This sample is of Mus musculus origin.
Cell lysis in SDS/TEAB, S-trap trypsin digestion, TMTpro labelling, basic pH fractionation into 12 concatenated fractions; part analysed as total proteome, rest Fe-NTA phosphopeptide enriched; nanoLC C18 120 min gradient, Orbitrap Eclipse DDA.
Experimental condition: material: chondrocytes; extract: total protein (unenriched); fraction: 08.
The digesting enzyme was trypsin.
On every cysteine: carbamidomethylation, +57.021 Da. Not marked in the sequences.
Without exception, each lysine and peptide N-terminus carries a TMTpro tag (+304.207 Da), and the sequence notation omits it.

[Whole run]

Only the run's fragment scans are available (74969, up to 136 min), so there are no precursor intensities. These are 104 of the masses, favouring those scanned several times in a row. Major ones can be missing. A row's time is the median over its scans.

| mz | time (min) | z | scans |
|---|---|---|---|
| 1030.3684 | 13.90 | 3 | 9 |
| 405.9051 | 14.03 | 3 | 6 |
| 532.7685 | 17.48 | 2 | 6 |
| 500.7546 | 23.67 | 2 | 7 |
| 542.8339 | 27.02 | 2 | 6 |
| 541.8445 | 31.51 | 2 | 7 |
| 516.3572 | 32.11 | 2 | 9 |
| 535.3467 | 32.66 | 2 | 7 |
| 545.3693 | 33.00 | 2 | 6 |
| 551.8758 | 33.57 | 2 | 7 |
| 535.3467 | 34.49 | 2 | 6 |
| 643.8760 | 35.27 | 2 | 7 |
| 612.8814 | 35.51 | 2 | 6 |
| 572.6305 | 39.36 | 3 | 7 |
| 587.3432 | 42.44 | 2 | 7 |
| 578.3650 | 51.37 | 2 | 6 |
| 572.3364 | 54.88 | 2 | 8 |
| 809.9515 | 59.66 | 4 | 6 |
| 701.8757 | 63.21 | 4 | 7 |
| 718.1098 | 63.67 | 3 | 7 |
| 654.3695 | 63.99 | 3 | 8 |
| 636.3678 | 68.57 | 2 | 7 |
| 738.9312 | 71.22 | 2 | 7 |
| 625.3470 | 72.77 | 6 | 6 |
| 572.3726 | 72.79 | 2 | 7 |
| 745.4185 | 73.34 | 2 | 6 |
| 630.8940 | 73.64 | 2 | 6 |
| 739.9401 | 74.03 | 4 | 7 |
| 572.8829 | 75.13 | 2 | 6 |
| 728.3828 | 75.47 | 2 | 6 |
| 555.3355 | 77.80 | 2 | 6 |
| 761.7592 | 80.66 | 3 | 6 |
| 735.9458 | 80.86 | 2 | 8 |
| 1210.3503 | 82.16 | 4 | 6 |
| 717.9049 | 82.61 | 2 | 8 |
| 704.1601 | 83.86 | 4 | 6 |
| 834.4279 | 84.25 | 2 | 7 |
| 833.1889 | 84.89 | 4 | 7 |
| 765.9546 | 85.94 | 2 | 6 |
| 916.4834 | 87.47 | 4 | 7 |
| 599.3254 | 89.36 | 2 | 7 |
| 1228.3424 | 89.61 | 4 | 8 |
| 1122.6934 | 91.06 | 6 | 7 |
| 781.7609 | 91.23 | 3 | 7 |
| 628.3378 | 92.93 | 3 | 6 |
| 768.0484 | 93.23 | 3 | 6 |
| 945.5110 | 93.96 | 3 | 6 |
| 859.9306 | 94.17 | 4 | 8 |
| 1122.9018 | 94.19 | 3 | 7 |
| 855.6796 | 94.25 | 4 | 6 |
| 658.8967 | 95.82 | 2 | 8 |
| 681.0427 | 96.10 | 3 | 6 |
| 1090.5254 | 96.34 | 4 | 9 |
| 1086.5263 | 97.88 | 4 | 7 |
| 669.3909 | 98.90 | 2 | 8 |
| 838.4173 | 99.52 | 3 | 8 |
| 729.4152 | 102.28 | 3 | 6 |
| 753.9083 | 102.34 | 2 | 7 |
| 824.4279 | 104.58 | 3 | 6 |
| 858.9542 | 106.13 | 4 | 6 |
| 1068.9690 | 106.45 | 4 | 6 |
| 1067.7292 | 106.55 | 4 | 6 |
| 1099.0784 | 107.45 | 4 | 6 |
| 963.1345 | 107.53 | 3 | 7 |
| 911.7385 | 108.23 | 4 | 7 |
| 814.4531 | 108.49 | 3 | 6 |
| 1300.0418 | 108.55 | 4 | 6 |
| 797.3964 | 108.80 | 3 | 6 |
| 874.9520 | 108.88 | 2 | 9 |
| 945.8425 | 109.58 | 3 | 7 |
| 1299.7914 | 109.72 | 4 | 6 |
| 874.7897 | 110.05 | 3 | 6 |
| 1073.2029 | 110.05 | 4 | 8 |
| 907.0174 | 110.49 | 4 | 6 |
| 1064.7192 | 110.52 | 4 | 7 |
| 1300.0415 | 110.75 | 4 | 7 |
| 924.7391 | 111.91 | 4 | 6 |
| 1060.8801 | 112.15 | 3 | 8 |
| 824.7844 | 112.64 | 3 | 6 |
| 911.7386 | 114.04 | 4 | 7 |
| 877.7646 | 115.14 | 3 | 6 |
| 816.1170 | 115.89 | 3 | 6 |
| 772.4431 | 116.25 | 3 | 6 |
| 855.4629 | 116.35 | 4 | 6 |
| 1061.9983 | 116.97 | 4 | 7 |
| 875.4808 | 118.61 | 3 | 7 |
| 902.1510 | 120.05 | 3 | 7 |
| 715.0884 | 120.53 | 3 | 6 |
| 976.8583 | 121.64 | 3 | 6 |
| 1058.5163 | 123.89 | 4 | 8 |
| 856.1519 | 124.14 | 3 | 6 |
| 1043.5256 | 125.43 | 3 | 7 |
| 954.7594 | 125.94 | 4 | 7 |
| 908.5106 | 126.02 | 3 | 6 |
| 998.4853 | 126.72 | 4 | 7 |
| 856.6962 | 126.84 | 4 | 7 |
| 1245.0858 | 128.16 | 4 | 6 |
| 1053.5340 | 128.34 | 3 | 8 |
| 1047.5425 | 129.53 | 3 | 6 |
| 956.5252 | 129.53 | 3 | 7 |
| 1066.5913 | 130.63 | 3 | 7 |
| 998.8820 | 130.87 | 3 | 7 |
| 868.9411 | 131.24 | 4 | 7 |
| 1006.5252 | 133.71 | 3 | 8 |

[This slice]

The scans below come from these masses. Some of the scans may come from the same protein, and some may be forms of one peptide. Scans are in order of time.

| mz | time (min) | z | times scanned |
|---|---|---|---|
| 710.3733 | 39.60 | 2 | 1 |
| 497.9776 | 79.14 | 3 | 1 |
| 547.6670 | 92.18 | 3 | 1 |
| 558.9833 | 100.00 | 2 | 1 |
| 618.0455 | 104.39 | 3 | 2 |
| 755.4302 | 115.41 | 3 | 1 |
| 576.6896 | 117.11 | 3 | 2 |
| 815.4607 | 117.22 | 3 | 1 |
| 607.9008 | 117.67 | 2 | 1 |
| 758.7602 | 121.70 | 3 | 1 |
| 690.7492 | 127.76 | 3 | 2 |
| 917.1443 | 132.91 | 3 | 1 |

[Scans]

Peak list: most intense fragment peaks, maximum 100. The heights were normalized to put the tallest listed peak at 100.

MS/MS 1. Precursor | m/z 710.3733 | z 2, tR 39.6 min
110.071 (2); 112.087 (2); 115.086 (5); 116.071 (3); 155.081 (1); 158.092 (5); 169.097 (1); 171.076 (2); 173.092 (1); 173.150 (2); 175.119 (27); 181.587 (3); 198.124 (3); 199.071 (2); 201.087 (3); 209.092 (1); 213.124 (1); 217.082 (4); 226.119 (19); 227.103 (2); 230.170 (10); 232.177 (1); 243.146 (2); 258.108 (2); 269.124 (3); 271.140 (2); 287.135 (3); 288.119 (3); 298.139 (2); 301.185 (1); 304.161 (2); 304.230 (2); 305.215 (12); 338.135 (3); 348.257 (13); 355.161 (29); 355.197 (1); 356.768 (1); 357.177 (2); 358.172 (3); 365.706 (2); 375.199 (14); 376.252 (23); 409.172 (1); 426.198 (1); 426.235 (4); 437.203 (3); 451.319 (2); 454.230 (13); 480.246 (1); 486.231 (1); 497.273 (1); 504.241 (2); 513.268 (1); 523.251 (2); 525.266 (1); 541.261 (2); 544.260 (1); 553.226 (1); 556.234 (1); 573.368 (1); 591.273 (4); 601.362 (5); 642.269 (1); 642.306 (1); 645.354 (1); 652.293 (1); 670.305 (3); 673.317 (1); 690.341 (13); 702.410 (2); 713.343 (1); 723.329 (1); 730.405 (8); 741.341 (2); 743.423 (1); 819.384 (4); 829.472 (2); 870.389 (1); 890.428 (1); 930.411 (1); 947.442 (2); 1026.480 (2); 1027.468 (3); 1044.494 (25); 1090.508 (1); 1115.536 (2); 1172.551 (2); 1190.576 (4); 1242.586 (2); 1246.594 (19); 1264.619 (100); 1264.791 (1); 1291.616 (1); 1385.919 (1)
Peptide candidates:
1. APQEVSEAER: 0.99
Fragment matches:
355.161,internal PQE
175.119,y1
1044.494,y9
376.252,b1
375.199,y3
348.257,a1
454.230,internal PQEV
690.341,y6
305.215,tag ion
730.405,b4
158.092,y1-NH3
601.362,b3
591.273,y5
819.384,y7
358.172,y3-NH3
670.305,internal PQEVSE
288.119,internal SEA
1027.468,y9-NH3
287.135,y2-NH3
541.261,internal PQEVS
829.472,b5
504.241,y4
1026.480,y9-H2O
702.410,a4
947.442,y8
304.161,y2
357.177,internal QEV
112.087,immonium R-NH3
573.368,a3
486.231,y4-H2O
673.317,y6-NH3
930.411,y8-NH3

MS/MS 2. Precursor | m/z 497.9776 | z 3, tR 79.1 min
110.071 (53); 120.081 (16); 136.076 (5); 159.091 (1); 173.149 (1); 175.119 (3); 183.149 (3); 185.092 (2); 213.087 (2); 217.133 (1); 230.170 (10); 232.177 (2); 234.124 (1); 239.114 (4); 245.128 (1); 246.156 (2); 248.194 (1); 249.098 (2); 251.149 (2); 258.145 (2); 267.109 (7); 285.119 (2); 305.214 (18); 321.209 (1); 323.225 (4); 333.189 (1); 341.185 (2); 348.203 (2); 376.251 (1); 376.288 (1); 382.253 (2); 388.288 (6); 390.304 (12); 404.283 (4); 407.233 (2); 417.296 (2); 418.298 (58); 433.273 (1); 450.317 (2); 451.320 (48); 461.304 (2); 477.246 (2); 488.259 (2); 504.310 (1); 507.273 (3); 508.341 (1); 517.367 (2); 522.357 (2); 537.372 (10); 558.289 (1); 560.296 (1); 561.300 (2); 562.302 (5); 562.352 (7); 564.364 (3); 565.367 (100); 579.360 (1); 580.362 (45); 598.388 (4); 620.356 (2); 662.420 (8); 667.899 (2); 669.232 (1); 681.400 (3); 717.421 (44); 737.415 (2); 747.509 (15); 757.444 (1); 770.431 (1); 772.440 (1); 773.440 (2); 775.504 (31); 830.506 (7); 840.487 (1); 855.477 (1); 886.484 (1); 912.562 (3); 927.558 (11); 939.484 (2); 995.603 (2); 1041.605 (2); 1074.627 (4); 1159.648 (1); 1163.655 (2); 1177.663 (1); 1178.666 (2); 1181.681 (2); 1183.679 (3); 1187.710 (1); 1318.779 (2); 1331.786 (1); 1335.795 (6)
Peptide candidates:
1. LFPLHEK: 0.99
Fragment matches:
565.367,b2
418.298,b1
110.071,immonium H
451.320,y1
580.362,y2
717.421,y3
775.504,b4
305.214,tag ion
120.081,immonium F
747.509,a4
390.304,a1
927.558,y5
537.372,a2
662.420,b3
267.109,internal HE
562.352,y2-H2O
830.506,y4
239.114,internal HE-CO
1074.627,y6
912.562,b5
249.098,internal HE-H2O
348.203,internal PLH
477.246,internal PLHE
1041.605,b6
251.149,internal LH
217.133,internal FP-CO
245.128,internal FP

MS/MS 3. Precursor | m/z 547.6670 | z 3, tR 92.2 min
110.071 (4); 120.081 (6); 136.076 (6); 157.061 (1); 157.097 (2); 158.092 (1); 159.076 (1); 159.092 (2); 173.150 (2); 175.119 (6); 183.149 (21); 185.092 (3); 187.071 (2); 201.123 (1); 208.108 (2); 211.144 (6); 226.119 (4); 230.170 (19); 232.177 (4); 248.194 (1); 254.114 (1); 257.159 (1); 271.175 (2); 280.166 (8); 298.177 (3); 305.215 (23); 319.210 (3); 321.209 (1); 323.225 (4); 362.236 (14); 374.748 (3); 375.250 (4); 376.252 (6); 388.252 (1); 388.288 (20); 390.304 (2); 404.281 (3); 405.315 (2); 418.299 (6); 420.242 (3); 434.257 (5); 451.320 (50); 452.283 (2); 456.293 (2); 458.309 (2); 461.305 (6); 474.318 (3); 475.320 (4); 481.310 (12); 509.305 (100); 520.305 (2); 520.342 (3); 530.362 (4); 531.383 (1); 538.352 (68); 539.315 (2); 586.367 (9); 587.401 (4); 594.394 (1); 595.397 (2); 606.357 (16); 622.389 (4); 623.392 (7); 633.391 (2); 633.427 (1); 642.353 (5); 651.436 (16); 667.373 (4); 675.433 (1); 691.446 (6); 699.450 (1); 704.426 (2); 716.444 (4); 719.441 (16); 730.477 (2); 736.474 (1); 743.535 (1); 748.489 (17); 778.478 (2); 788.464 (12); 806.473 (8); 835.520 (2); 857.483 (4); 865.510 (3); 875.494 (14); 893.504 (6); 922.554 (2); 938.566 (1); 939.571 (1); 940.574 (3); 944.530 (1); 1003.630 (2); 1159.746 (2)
Peptide candidates:
1. GFPLSSPISK: 0.99
Fragment matches:
509.305,b2
538.352,y2
451.320,y1
305.215,tag ion
183.149,internal PL-CO
748.489,y4
651.436,y3
719.441,b4
606.357,b3
362.236,b1
875.494,b6-H2O
481.310,a2
788.464,b5-H2O
280.166,internal PLS-H2O
806.473,b5
120.081,immonium F
893.504,b6
691.446,a4
211.144,internal PL
298.177,internal PLS
520.342,y2-H2O
374.748,y4²⁺
865.510,a6
185.092,internal SP
157.097,internal SP-CO
778.478,a5
730.477,y4-H2O
922.554,y6
835.520,y5
633.427,y3-H2O
201.123,internal LS

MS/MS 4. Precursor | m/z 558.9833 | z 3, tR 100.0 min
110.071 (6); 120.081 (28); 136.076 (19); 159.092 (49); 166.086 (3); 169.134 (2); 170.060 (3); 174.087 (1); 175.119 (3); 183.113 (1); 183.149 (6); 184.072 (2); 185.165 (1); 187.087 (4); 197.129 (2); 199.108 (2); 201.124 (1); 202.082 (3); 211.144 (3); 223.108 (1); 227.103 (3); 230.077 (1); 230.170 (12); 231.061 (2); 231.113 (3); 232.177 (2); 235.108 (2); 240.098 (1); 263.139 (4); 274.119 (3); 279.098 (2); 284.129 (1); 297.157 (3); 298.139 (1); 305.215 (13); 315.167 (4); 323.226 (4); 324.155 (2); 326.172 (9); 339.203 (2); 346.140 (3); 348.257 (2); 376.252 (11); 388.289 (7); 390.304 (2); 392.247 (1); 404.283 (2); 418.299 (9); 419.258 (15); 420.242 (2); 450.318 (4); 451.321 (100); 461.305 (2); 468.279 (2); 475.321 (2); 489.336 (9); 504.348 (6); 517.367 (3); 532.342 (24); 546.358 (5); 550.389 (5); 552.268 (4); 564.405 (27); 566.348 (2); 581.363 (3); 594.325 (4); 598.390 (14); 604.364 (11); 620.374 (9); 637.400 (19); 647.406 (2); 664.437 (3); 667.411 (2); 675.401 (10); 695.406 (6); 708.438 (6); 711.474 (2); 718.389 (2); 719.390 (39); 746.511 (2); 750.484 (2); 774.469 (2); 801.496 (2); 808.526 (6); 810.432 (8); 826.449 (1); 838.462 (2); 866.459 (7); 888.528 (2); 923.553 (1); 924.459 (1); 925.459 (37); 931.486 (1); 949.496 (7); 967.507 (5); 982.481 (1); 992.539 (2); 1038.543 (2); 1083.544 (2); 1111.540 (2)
Peptide candidates:
1. AIDDFTAWK: 0.99
Fragment matches:
451.321,y1
159.092,immonium W
719.390,b4
120.081,immonium F
637.400,y2
305.215,tag ion
604.364,b3
376.252,b1
489.336,b2
620.374,y2-NH3
866.459,b5
949.496,b6-H2O
708.438,y3
967.507,b6
838.462,a5
231.061,internal DD
348.257,a1
1038.543,b7

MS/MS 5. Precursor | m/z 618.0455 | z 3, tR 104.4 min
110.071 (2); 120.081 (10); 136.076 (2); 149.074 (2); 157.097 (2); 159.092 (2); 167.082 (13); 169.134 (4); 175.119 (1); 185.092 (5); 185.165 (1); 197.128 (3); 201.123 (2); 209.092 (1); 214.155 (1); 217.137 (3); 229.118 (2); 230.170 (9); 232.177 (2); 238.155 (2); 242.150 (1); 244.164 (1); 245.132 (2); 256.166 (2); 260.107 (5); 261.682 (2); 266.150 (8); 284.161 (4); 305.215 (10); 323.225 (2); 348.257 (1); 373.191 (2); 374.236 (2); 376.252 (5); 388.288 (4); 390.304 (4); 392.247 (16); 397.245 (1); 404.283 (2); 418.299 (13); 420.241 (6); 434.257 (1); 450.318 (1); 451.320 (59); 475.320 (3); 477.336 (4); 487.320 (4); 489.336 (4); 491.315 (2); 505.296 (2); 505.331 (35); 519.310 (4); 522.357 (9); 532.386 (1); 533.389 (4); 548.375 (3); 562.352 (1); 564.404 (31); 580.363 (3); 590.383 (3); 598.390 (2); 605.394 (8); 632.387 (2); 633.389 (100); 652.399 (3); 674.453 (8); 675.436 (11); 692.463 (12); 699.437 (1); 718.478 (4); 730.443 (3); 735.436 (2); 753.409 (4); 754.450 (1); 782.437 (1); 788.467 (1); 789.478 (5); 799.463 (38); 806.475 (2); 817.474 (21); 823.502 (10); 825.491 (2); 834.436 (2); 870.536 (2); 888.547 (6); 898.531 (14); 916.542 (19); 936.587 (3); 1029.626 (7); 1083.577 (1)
Peptide candidates:
1. SLQPSVLMQLK: 0.99
Fragment matches:
633.389,b3
451.320,y1
799.463,b5-H2O
505.331,b2
564.404,y2
817.474,b5
916.542,b6
392.247,b1
898.531,b6-H2O
167.082,internal PS-H2O
692.463,y3
675.436,y3-NH3
823.502,y4
305.215,tag ion
266.150,internal PSV-H2O
605.394,a3
674.453,y3-H2O
1029.626,b7
888.547,a6
260.107,internal MQ
185.092,internal PS
789.478,a5
284.161,internal PSV
487.320,b2-H2O
477.336,a2
217.137,internal LM-CO
936.587,y5
730.443,b4
806.475,y4-NH3
157.097,internal PS-CO
373.191,internal LMQ
245.132,internal LM
242.150,internal LQ
214.155,internal LQ-CO
397.245,internal PSVL

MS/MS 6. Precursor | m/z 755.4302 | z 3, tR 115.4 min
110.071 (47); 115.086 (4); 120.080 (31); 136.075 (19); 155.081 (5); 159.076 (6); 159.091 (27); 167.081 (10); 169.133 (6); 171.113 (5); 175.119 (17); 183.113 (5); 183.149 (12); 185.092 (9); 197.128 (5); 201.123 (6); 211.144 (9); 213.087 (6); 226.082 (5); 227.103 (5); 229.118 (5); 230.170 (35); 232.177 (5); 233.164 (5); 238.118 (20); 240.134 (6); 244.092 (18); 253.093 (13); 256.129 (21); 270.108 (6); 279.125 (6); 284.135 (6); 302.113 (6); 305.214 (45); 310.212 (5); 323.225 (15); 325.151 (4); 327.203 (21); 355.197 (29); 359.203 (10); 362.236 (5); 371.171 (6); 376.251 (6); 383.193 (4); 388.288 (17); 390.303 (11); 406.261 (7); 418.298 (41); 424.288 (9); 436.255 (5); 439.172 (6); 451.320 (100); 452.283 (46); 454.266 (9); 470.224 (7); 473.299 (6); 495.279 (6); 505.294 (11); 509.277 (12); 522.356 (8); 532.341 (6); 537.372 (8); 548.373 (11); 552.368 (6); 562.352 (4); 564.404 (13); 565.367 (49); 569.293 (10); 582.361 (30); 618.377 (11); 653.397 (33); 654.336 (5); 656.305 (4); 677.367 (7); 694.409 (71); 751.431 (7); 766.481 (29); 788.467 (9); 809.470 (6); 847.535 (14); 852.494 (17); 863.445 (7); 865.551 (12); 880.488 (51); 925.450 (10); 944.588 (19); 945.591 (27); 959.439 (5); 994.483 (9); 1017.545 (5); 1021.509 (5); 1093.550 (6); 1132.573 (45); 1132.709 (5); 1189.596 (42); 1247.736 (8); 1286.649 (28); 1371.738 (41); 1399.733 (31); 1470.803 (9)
Peptide candidates:
1. LFEWHDGPLVLAMK: 0.99
Fragment matches:
451.320,y1
694.409,b3
880.488,b4
565.367,b2
110.071,immonium H
1132.573,b6
305.214,tag ion
1189.596,b7
418.298,b1
1371.738,a9
653.397,y3
1399.733,b9
120.080,immonium F
582.361,y2
766.481,y4
1286.649,b8
159.091,immonium W
327.203,y3²⁺
852.494,a4
253.093,internal HD
183.149,internal PL-CO
509.277,b5²⁺
865.551,y5
390.303,a1
211.144,internal PL
537.372,a2
1247.736,y9
439.172,internal WHD
270.108,internal DGP
155.081,internal GP
1132.709,y8
310.212,internal PLV
1017.545,b5
383.193,internal DGPL

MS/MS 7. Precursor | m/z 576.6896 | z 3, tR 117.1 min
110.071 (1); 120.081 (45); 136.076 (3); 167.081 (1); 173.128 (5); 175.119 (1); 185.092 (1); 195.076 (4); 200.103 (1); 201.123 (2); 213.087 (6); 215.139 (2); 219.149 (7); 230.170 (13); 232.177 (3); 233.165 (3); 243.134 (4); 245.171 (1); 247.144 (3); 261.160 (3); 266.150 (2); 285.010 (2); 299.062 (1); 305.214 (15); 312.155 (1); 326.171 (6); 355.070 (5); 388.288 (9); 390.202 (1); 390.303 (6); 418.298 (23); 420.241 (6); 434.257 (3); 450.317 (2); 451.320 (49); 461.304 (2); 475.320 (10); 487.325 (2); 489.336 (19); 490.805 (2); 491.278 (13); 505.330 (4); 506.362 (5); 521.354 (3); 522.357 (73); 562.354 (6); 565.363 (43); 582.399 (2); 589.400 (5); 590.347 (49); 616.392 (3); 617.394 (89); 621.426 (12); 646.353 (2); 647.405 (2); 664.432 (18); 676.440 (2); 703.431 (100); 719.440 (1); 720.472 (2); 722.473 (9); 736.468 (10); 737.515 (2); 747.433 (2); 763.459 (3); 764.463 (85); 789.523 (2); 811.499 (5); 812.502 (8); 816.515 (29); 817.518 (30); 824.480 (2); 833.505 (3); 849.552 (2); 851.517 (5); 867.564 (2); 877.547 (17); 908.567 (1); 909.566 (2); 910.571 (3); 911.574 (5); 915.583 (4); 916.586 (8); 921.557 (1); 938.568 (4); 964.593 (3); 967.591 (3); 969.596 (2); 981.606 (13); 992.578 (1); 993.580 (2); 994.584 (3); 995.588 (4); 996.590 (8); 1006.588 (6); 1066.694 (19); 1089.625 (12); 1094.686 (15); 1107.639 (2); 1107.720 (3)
Peptide candidates:
1. IAQFLETVAK: 0.99
Fragment matches:
617.394,b3
764.463,b4
522.357,y2
451.320,y1
120.081,immonium F
418.298,b1
489.336,b2
877.547,b5
305.214,tag ion
1089.625,b7-H2O
621.426,y3
736.468,a4
722.473,y4
390.303,a1
1006.588,b6
851.517,y5
173.128,internal TV-CO
589.400,a3
243.134,internal LE
505.330,y2-NH3
833.505,y5-H2O
233.165,internal FL-CO
261.160,internal FL
964.593,y6
747.433,b4-NH3
1107.639,b7
849.552,a5
215.139,internal LE-CO
201.123,internal TV
200.103,internal AQ
390.202,internal FLE
Likely also present: DAVLLVFVNK, charge 3, m/z 576.03; its peaks: b2 491.278, y2 565.363, b3 590.347, y3 664.432, b4 703.431, y4 811.499, b5 816.515, y5 910.571, b6 915.583

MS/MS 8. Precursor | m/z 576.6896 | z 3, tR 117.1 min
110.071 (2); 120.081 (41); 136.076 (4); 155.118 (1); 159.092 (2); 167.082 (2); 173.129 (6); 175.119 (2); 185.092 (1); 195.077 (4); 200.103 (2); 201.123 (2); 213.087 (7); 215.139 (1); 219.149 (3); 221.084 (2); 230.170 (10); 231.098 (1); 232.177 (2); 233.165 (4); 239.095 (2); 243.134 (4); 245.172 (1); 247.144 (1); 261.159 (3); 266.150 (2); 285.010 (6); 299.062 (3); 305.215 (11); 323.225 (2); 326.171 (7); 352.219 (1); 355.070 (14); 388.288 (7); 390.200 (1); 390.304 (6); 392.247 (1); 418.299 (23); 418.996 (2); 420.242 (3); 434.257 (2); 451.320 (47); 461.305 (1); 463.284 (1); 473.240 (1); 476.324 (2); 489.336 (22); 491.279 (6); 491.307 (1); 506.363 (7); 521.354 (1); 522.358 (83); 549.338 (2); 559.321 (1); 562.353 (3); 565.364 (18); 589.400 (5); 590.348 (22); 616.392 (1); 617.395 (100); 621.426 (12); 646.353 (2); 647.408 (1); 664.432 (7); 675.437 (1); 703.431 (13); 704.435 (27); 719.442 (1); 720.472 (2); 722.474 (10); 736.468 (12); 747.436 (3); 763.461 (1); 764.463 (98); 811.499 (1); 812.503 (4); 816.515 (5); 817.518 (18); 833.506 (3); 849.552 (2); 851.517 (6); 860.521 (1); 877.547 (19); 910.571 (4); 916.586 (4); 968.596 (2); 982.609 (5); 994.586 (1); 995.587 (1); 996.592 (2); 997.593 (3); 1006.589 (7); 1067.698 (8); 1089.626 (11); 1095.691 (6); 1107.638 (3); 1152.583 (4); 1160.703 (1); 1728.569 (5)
The same precursor as scan 7 and at about the same time. Recurring here: that scan's b5, b6, b7, y1, y2, y3, y4 and y5.
Peptide candidates:
1. IAQFLETVAK: 0.99
Fragment matches:
617.395,b3
764.463,b4
522.358,y2
451.320,y1
120.081,immonium F
418.299,b1
489.336,b2
877.547,b5
621.426,y3
736.468,a4
305.215,tag ion
1089.626,b7-H2O
722.474,y4
1006.589,b6
213.087,internal ET-H2O
851.517,y5
390.304,a1
173.129,internal TV-CO
589.400,a3
243.134,internal LE
233.165,internal FL-CO
747.436,b4-NH3
833.506,y5-H2O
261.159,internal FL
1107.638,b7
201.123,internal TV
849.552,a5
200.103,internal AQ
215.139,internal LE-CO
231.098,internal ET
860.521,b5-NH3
390.200,internal FLE
Likely also present: DAVLLVFVNK, charge 3, m/z 576.03; its peaks: b2 491.279, y2 565.364, b3 590.348, y3 664.432, b4 703.431, y4 811.499, b5 816.515, y5 910.571

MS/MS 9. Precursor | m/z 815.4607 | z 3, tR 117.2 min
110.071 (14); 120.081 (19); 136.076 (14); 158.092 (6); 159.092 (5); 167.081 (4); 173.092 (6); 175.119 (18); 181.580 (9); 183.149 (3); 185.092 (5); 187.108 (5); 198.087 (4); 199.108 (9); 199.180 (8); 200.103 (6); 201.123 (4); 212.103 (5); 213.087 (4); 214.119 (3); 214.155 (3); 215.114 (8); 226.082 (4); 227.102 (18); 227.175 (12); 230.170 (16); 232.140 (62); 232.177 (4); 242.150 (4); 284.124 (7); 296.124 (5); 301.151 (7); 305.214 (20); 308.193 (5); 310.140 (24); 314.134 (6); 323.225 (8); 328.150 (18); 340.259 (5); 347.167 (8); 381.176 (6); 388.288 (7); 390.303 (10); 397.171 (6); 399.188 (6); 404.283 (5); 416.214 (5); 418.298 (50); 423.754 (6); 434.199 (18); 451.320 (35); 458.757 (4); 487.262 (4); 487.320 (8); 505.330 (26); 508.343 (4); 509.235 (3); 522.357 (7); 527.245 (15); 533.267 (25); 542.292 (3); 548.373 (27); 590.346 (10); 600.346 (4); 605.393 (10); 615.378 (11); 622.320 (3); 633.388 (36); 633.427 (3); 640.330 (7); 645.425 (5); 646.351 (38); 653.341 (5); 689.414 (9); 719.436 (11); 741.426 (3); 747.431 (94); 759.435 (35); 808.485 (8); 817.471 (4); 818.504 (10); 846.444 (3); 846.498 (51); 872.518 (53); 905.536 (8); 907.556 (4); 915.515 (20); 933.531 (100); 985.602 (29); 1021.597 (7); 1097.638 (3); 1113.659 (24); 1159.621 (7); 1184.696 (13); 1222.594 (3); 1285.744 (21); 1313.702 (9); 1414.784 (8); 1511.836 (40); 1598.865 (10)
Peptide candidates:
1. LSQNVSPETAQLLLIVSDGR: 0.99
Fragment matches:
933.531,b6
747.431,b4
232.140,y2
872.518,y8
846.498,b5
418.298,b1
1511.836,y14
646.351,y6
633.388,b3
759.435,y7
985.602,y9
505.330,b2
533.267,y5
310.140,internal PET-H2O
1113.659,y10
1285.744,y12
915.515,b6-H2O
305.214,tag ion
227.102,internal PE
175.119,y1
328.150,internal PET
434.199,y4
527.245,internal PETAQ
1184.696,y11
227.175,internal LL
615.378,b3-H2O
719.436,a4
818.504,a5
390.303,a1
1598.865,y15
605.393,a3
199.108,internal PE-CO
1313.702,b10-H2O
1414.784,y13
487.320,b2-H2O
905.536,a6
199.180,internal LL-CO
215.114,y2-NH3
347.167,y3
1159.621,b8
301.151,internal NVS
640.330,internal PETAQL
314.134,internal SPE
399.188,internal PETA
200.103,internal AQ
158.092,y1-NH3
173.092,internal TA
340.259,internal LLL
185.092,internal SP
296.124,internal SPE-H2O
187.108,internal VS
167.081,internal SP-H2O
242.150,internal QL
214.119,internal NV
214.155,internal QL-CO
741.426,y7-H2O

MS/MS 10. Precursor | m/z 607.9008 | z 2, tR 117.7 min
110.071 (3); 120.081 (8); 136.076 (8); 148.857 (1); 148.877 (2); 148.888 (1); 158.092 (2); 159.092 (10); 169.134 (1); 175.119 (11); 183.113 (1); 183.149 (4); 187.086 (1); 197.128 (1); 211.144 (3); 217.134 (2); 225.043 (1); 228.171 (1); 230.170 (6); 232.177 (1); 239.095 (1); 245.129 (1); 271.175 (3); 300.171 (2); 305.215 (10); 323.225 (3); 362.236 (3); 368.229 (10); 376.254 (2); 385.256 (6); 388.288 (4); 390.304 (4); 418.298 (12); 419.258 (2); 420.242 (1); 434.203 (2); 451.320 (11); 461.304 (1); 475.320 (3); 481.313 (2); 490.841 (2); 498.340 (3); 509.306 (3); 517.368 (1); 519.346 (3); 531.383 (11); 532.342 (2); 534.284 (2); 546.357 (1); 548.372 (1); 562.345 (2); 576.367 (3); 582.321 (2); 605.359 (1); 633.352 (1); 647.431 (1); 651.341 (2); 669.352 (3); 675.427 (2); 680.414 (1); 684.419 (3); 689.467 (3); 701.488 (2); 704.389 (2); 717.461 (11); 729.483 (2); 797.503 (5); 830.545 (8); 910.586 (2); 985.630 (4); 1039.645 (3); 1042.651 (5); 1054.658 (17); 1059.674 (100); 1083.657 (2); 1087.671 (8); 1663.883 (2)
Peptide candidates:
1. LIWLPLR: 0.99
Fragment matches:
418.298,b1
531.383,b2
717.461,b3
175.119,y1
368.229,y3-NH3
159.092,immonium W
305.215,tag ion
830.545,b4
385.256,y3
797.503,y6
390.304,a1
684.419,y5
271.175,y2-NH3
498.340,y4
689.467,a3
481.313,y4-NH3
158.092,y1-NH3

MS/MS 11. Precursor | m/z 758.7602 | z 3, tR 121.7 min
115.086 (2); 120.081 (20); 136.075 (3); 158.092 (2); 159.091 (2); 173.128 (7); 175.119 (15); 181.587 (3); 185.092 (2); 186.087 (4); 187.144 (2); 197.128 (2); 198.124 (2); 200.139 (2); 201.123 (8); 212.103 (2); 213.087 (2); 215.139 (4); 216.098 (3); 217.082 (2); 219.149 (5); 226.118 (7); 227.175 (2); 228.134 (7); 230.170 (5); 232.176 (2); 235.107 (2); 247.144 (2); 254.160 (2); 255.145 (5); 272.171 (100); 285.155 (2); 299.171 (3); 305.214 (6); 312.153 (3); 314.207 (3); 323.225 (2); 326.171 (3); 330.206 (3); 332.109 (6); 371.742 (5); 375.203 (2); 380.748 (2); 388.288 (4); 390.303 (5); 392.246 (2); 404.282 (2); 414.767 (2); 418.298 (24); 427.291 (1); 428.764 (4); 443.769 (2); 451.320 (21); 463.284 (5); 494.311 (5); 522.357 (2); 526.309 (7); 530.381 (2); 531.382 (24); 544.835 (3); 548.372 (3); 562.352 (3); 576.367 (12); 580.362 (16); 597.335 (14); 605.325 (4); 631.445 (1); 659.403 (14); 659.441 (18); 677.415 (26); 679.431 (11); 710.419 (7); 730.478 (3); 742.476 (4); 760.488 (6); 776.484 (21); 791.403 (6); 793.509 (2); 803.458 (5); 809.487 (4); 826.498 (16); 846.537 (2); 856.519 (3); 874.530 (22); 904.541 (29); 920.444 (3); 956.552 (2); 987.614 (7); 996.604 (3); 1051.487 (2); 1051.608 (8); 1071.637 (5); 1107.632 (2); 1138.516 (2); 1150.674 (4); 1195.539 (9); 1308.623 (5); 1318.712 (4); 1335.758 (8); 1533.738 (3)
Peptide candidates:
1. ILQTNITDDFVIPLDPR: 0.99
Fragment matches:
272.171,y2
531.382,b2
418.298,b1
874.530,b5
120.081,immonium F
659.441,b3
175.119,y1
597.335,y5
710.419,y6
228.134,internal NI
987.614,b6
760.488,b4
305.214,tag ion
332.109,internal TDD
219.149,internal FV-CO
1071.637,b7-NH3
390.303,a1
255.145,y2-NH3
1318.712,b9
742.476,b4-H2O
215.139,internal IT
809.487,y7
856.519,b5-H2O
299.171,y5²⁺
216.098,internal TN
326.171,internal PLD
200.139,internal NI-CO
254.160,y2-H2O
187.144,internal IT-CO
247.144,internal FV
956.552,y8
158.092,y1-NH3
217.082,internal TD
185.092,internal DP-CO
213.087,internal DP
197.128,internal IT-H2O
846.537,a5
631.445,a3
Likely also present: SALTVQFVQGIFVEK, charge 3, m/z 758.78; its peaks: y1 451.320, b2 463.284, b3 576.367, y2 580.362, b4 677.415, y3 679.431, b5 776.484, y4 826.498, b6 904.541, y6 996.604, b7 1051.608, b8 1150.674, b10 1335.758

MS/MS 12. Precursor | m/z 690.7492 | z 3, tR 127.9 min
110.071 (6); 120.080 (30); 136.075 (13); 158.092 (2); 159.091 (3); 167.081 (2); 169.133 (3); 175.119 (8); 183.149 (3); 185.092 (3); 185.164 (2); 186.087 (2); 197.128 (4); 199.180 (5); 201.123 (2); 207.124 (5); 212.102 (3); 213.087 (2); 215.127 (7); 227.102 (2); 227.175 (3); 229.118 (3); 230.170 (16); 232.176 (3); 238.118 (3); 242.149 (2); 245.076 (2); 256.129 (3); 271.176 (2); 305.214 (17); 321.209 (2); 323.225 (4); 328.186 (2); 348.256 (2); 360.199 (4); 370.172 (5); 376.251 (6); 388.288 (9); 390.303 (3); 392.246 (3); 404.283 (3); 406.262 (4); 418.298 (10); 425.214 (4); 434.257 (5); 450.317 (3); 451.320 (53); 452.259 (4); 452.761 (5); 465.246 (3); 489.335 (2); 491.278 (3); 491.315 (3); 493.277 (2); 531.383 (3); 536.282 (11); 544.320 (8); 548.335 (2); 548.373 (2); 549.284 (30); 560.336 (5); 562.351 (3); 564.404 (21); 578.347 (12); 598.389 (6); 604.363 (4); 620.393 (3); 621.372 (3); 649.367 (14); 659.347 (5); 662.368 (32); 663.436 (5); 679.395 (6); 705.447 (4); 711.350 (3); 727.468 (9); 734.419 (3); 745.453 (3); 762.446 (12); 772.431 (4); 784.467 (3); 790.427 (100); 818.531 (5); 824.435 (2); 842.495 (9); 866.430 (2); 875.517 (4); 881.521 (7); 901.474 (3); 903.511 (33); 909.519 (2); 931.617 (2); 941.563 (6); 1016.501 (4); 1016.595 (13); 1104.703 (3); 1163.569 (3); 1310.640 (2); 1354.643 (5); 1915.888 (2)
Peptide candidates:
1. EDLQILIVDYLK: 0.99
Fragment matches:
790.427,b4
451.320,y1
903.511,b5
662.368,b3
549.284,b2
564.404,y2
305.214,tag ion
136.075,immonium Y
1016.595,b6
727.468,y3
842.495,y4
941.563,y5
434.257,b1
199.180,internal IL-CO
875.517,a5
406.262,a1
227.175,internal IL
229.118,internal DL
242.149,internal LQ
201.123,internal DL-CO
328.186,internal IVD

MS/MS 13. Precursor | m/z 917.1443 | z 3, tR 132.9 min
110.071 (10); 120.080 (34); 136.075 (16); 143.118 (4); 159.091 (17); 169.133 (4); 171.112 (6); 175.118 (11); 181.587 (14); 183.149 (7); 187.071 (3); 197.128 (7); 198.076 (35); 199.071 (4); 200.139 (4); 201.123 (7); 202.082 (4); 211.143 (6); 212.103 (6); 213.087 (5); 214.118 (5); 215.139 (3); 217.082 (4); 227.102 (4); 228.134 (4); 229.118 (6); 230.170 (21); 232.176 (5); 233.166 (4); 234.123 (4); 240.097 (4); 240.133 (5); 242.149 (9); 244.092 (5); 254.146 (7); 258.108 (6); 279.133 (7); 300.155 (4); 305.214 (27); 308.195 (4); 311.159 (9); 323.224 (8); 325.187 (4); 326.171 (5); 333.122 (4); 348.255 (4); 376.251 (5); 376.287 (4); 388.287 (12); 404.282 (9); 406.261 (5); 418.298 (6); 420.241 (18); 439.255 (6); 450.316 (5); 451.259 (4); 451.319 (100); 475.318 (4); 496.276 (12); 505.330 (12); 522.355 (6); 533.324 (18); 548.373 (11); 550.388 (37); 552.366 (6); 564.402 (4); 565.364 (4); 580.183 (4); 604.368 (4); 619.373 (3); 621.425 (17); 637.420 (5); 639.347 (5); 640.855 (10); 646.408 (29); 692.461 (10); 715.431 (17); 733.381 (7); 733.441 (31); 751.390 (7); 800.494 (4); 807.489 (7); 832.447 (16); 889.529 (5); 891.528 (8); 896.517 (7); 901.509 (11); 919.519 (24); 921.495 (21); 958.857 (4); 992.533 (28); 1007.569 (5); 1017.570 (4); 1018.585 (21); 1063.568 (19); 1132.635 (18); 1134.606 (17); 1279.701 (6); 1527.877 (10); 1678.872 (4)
Peptide candidates:
1. DILSWVNFMNSMAEDAAVK: 0.99
Fragment matches:
451.319,y1
550.388,y2
120.080,immonium F
733.441,b4
646.408,b3
305.214,tag ion
919.519,b5
1018.585,b6
533.324,b2
420.241,b1
1132.635,b7
159.091,immonium W
621.425,y3
715.431,b4-H2O
505.330,a2
901.509,b5-H2O
692.461,y4
242.149,internal AAV
891.528,a5
201.123,internal LS
807.489,y5
1279.701,b8
171.112,internal AV
258.108,internal DAA
1007.569,y7
214.118,internal VN
143.118,internal AV-CO
202.082,internal NS
333.122,internal MNS
187.071,internal DA

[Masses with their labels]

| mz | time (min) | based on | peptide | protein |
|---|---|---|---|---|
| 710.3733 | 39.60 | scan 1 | APQEVSEAER | Mdn1 |
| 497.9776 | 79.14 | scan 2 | LFPLHEK | Mdn1 |
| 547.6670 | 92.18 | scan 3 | GFPLSSPISK | Mdn1 |
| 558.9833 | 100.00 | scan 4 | AIDDFTAWK | Mdn1 |
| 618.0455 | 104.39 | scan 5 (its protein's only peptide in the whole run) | SLQPSVLMQLK | Commd5 (rests on one peptide) |
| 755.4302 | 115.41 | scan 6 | LFEWHDGPLVLAMK | Mdn1 |
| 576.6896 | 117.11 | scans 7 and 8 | IAQFLETVAK | Mdn1 |
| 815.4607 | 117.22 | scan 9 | LSQNVSPETAQLLLIVSDGR | Mdn1 |
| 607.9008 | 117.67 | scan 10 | LIWLPLR | Mdn1 |
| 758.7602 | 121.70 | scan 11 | ILQTNITDDFVIPLDPR | Mdn1 |
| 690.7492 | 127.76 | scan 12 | EDLQILIVDYLK | Mdn1 |
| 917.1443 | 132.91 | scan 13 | DILSWVNFMNSMAEDAAVK | Mdn1 |

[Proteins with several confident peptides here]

- Scans 1, 2, 3, 4, 6, 7, 8, 9, 10, 11, 12 and 13: 11 peptides of Midasin (Mdn1, A2ANY6). These scans cover residues 521-530, 720-726, 910-921, 1442-1455, 1599-1617, 2577-2593, 3568-3574, 3754-3763, 4463-4471, 5456-5465 and 5473-5492 of its 5589 residues.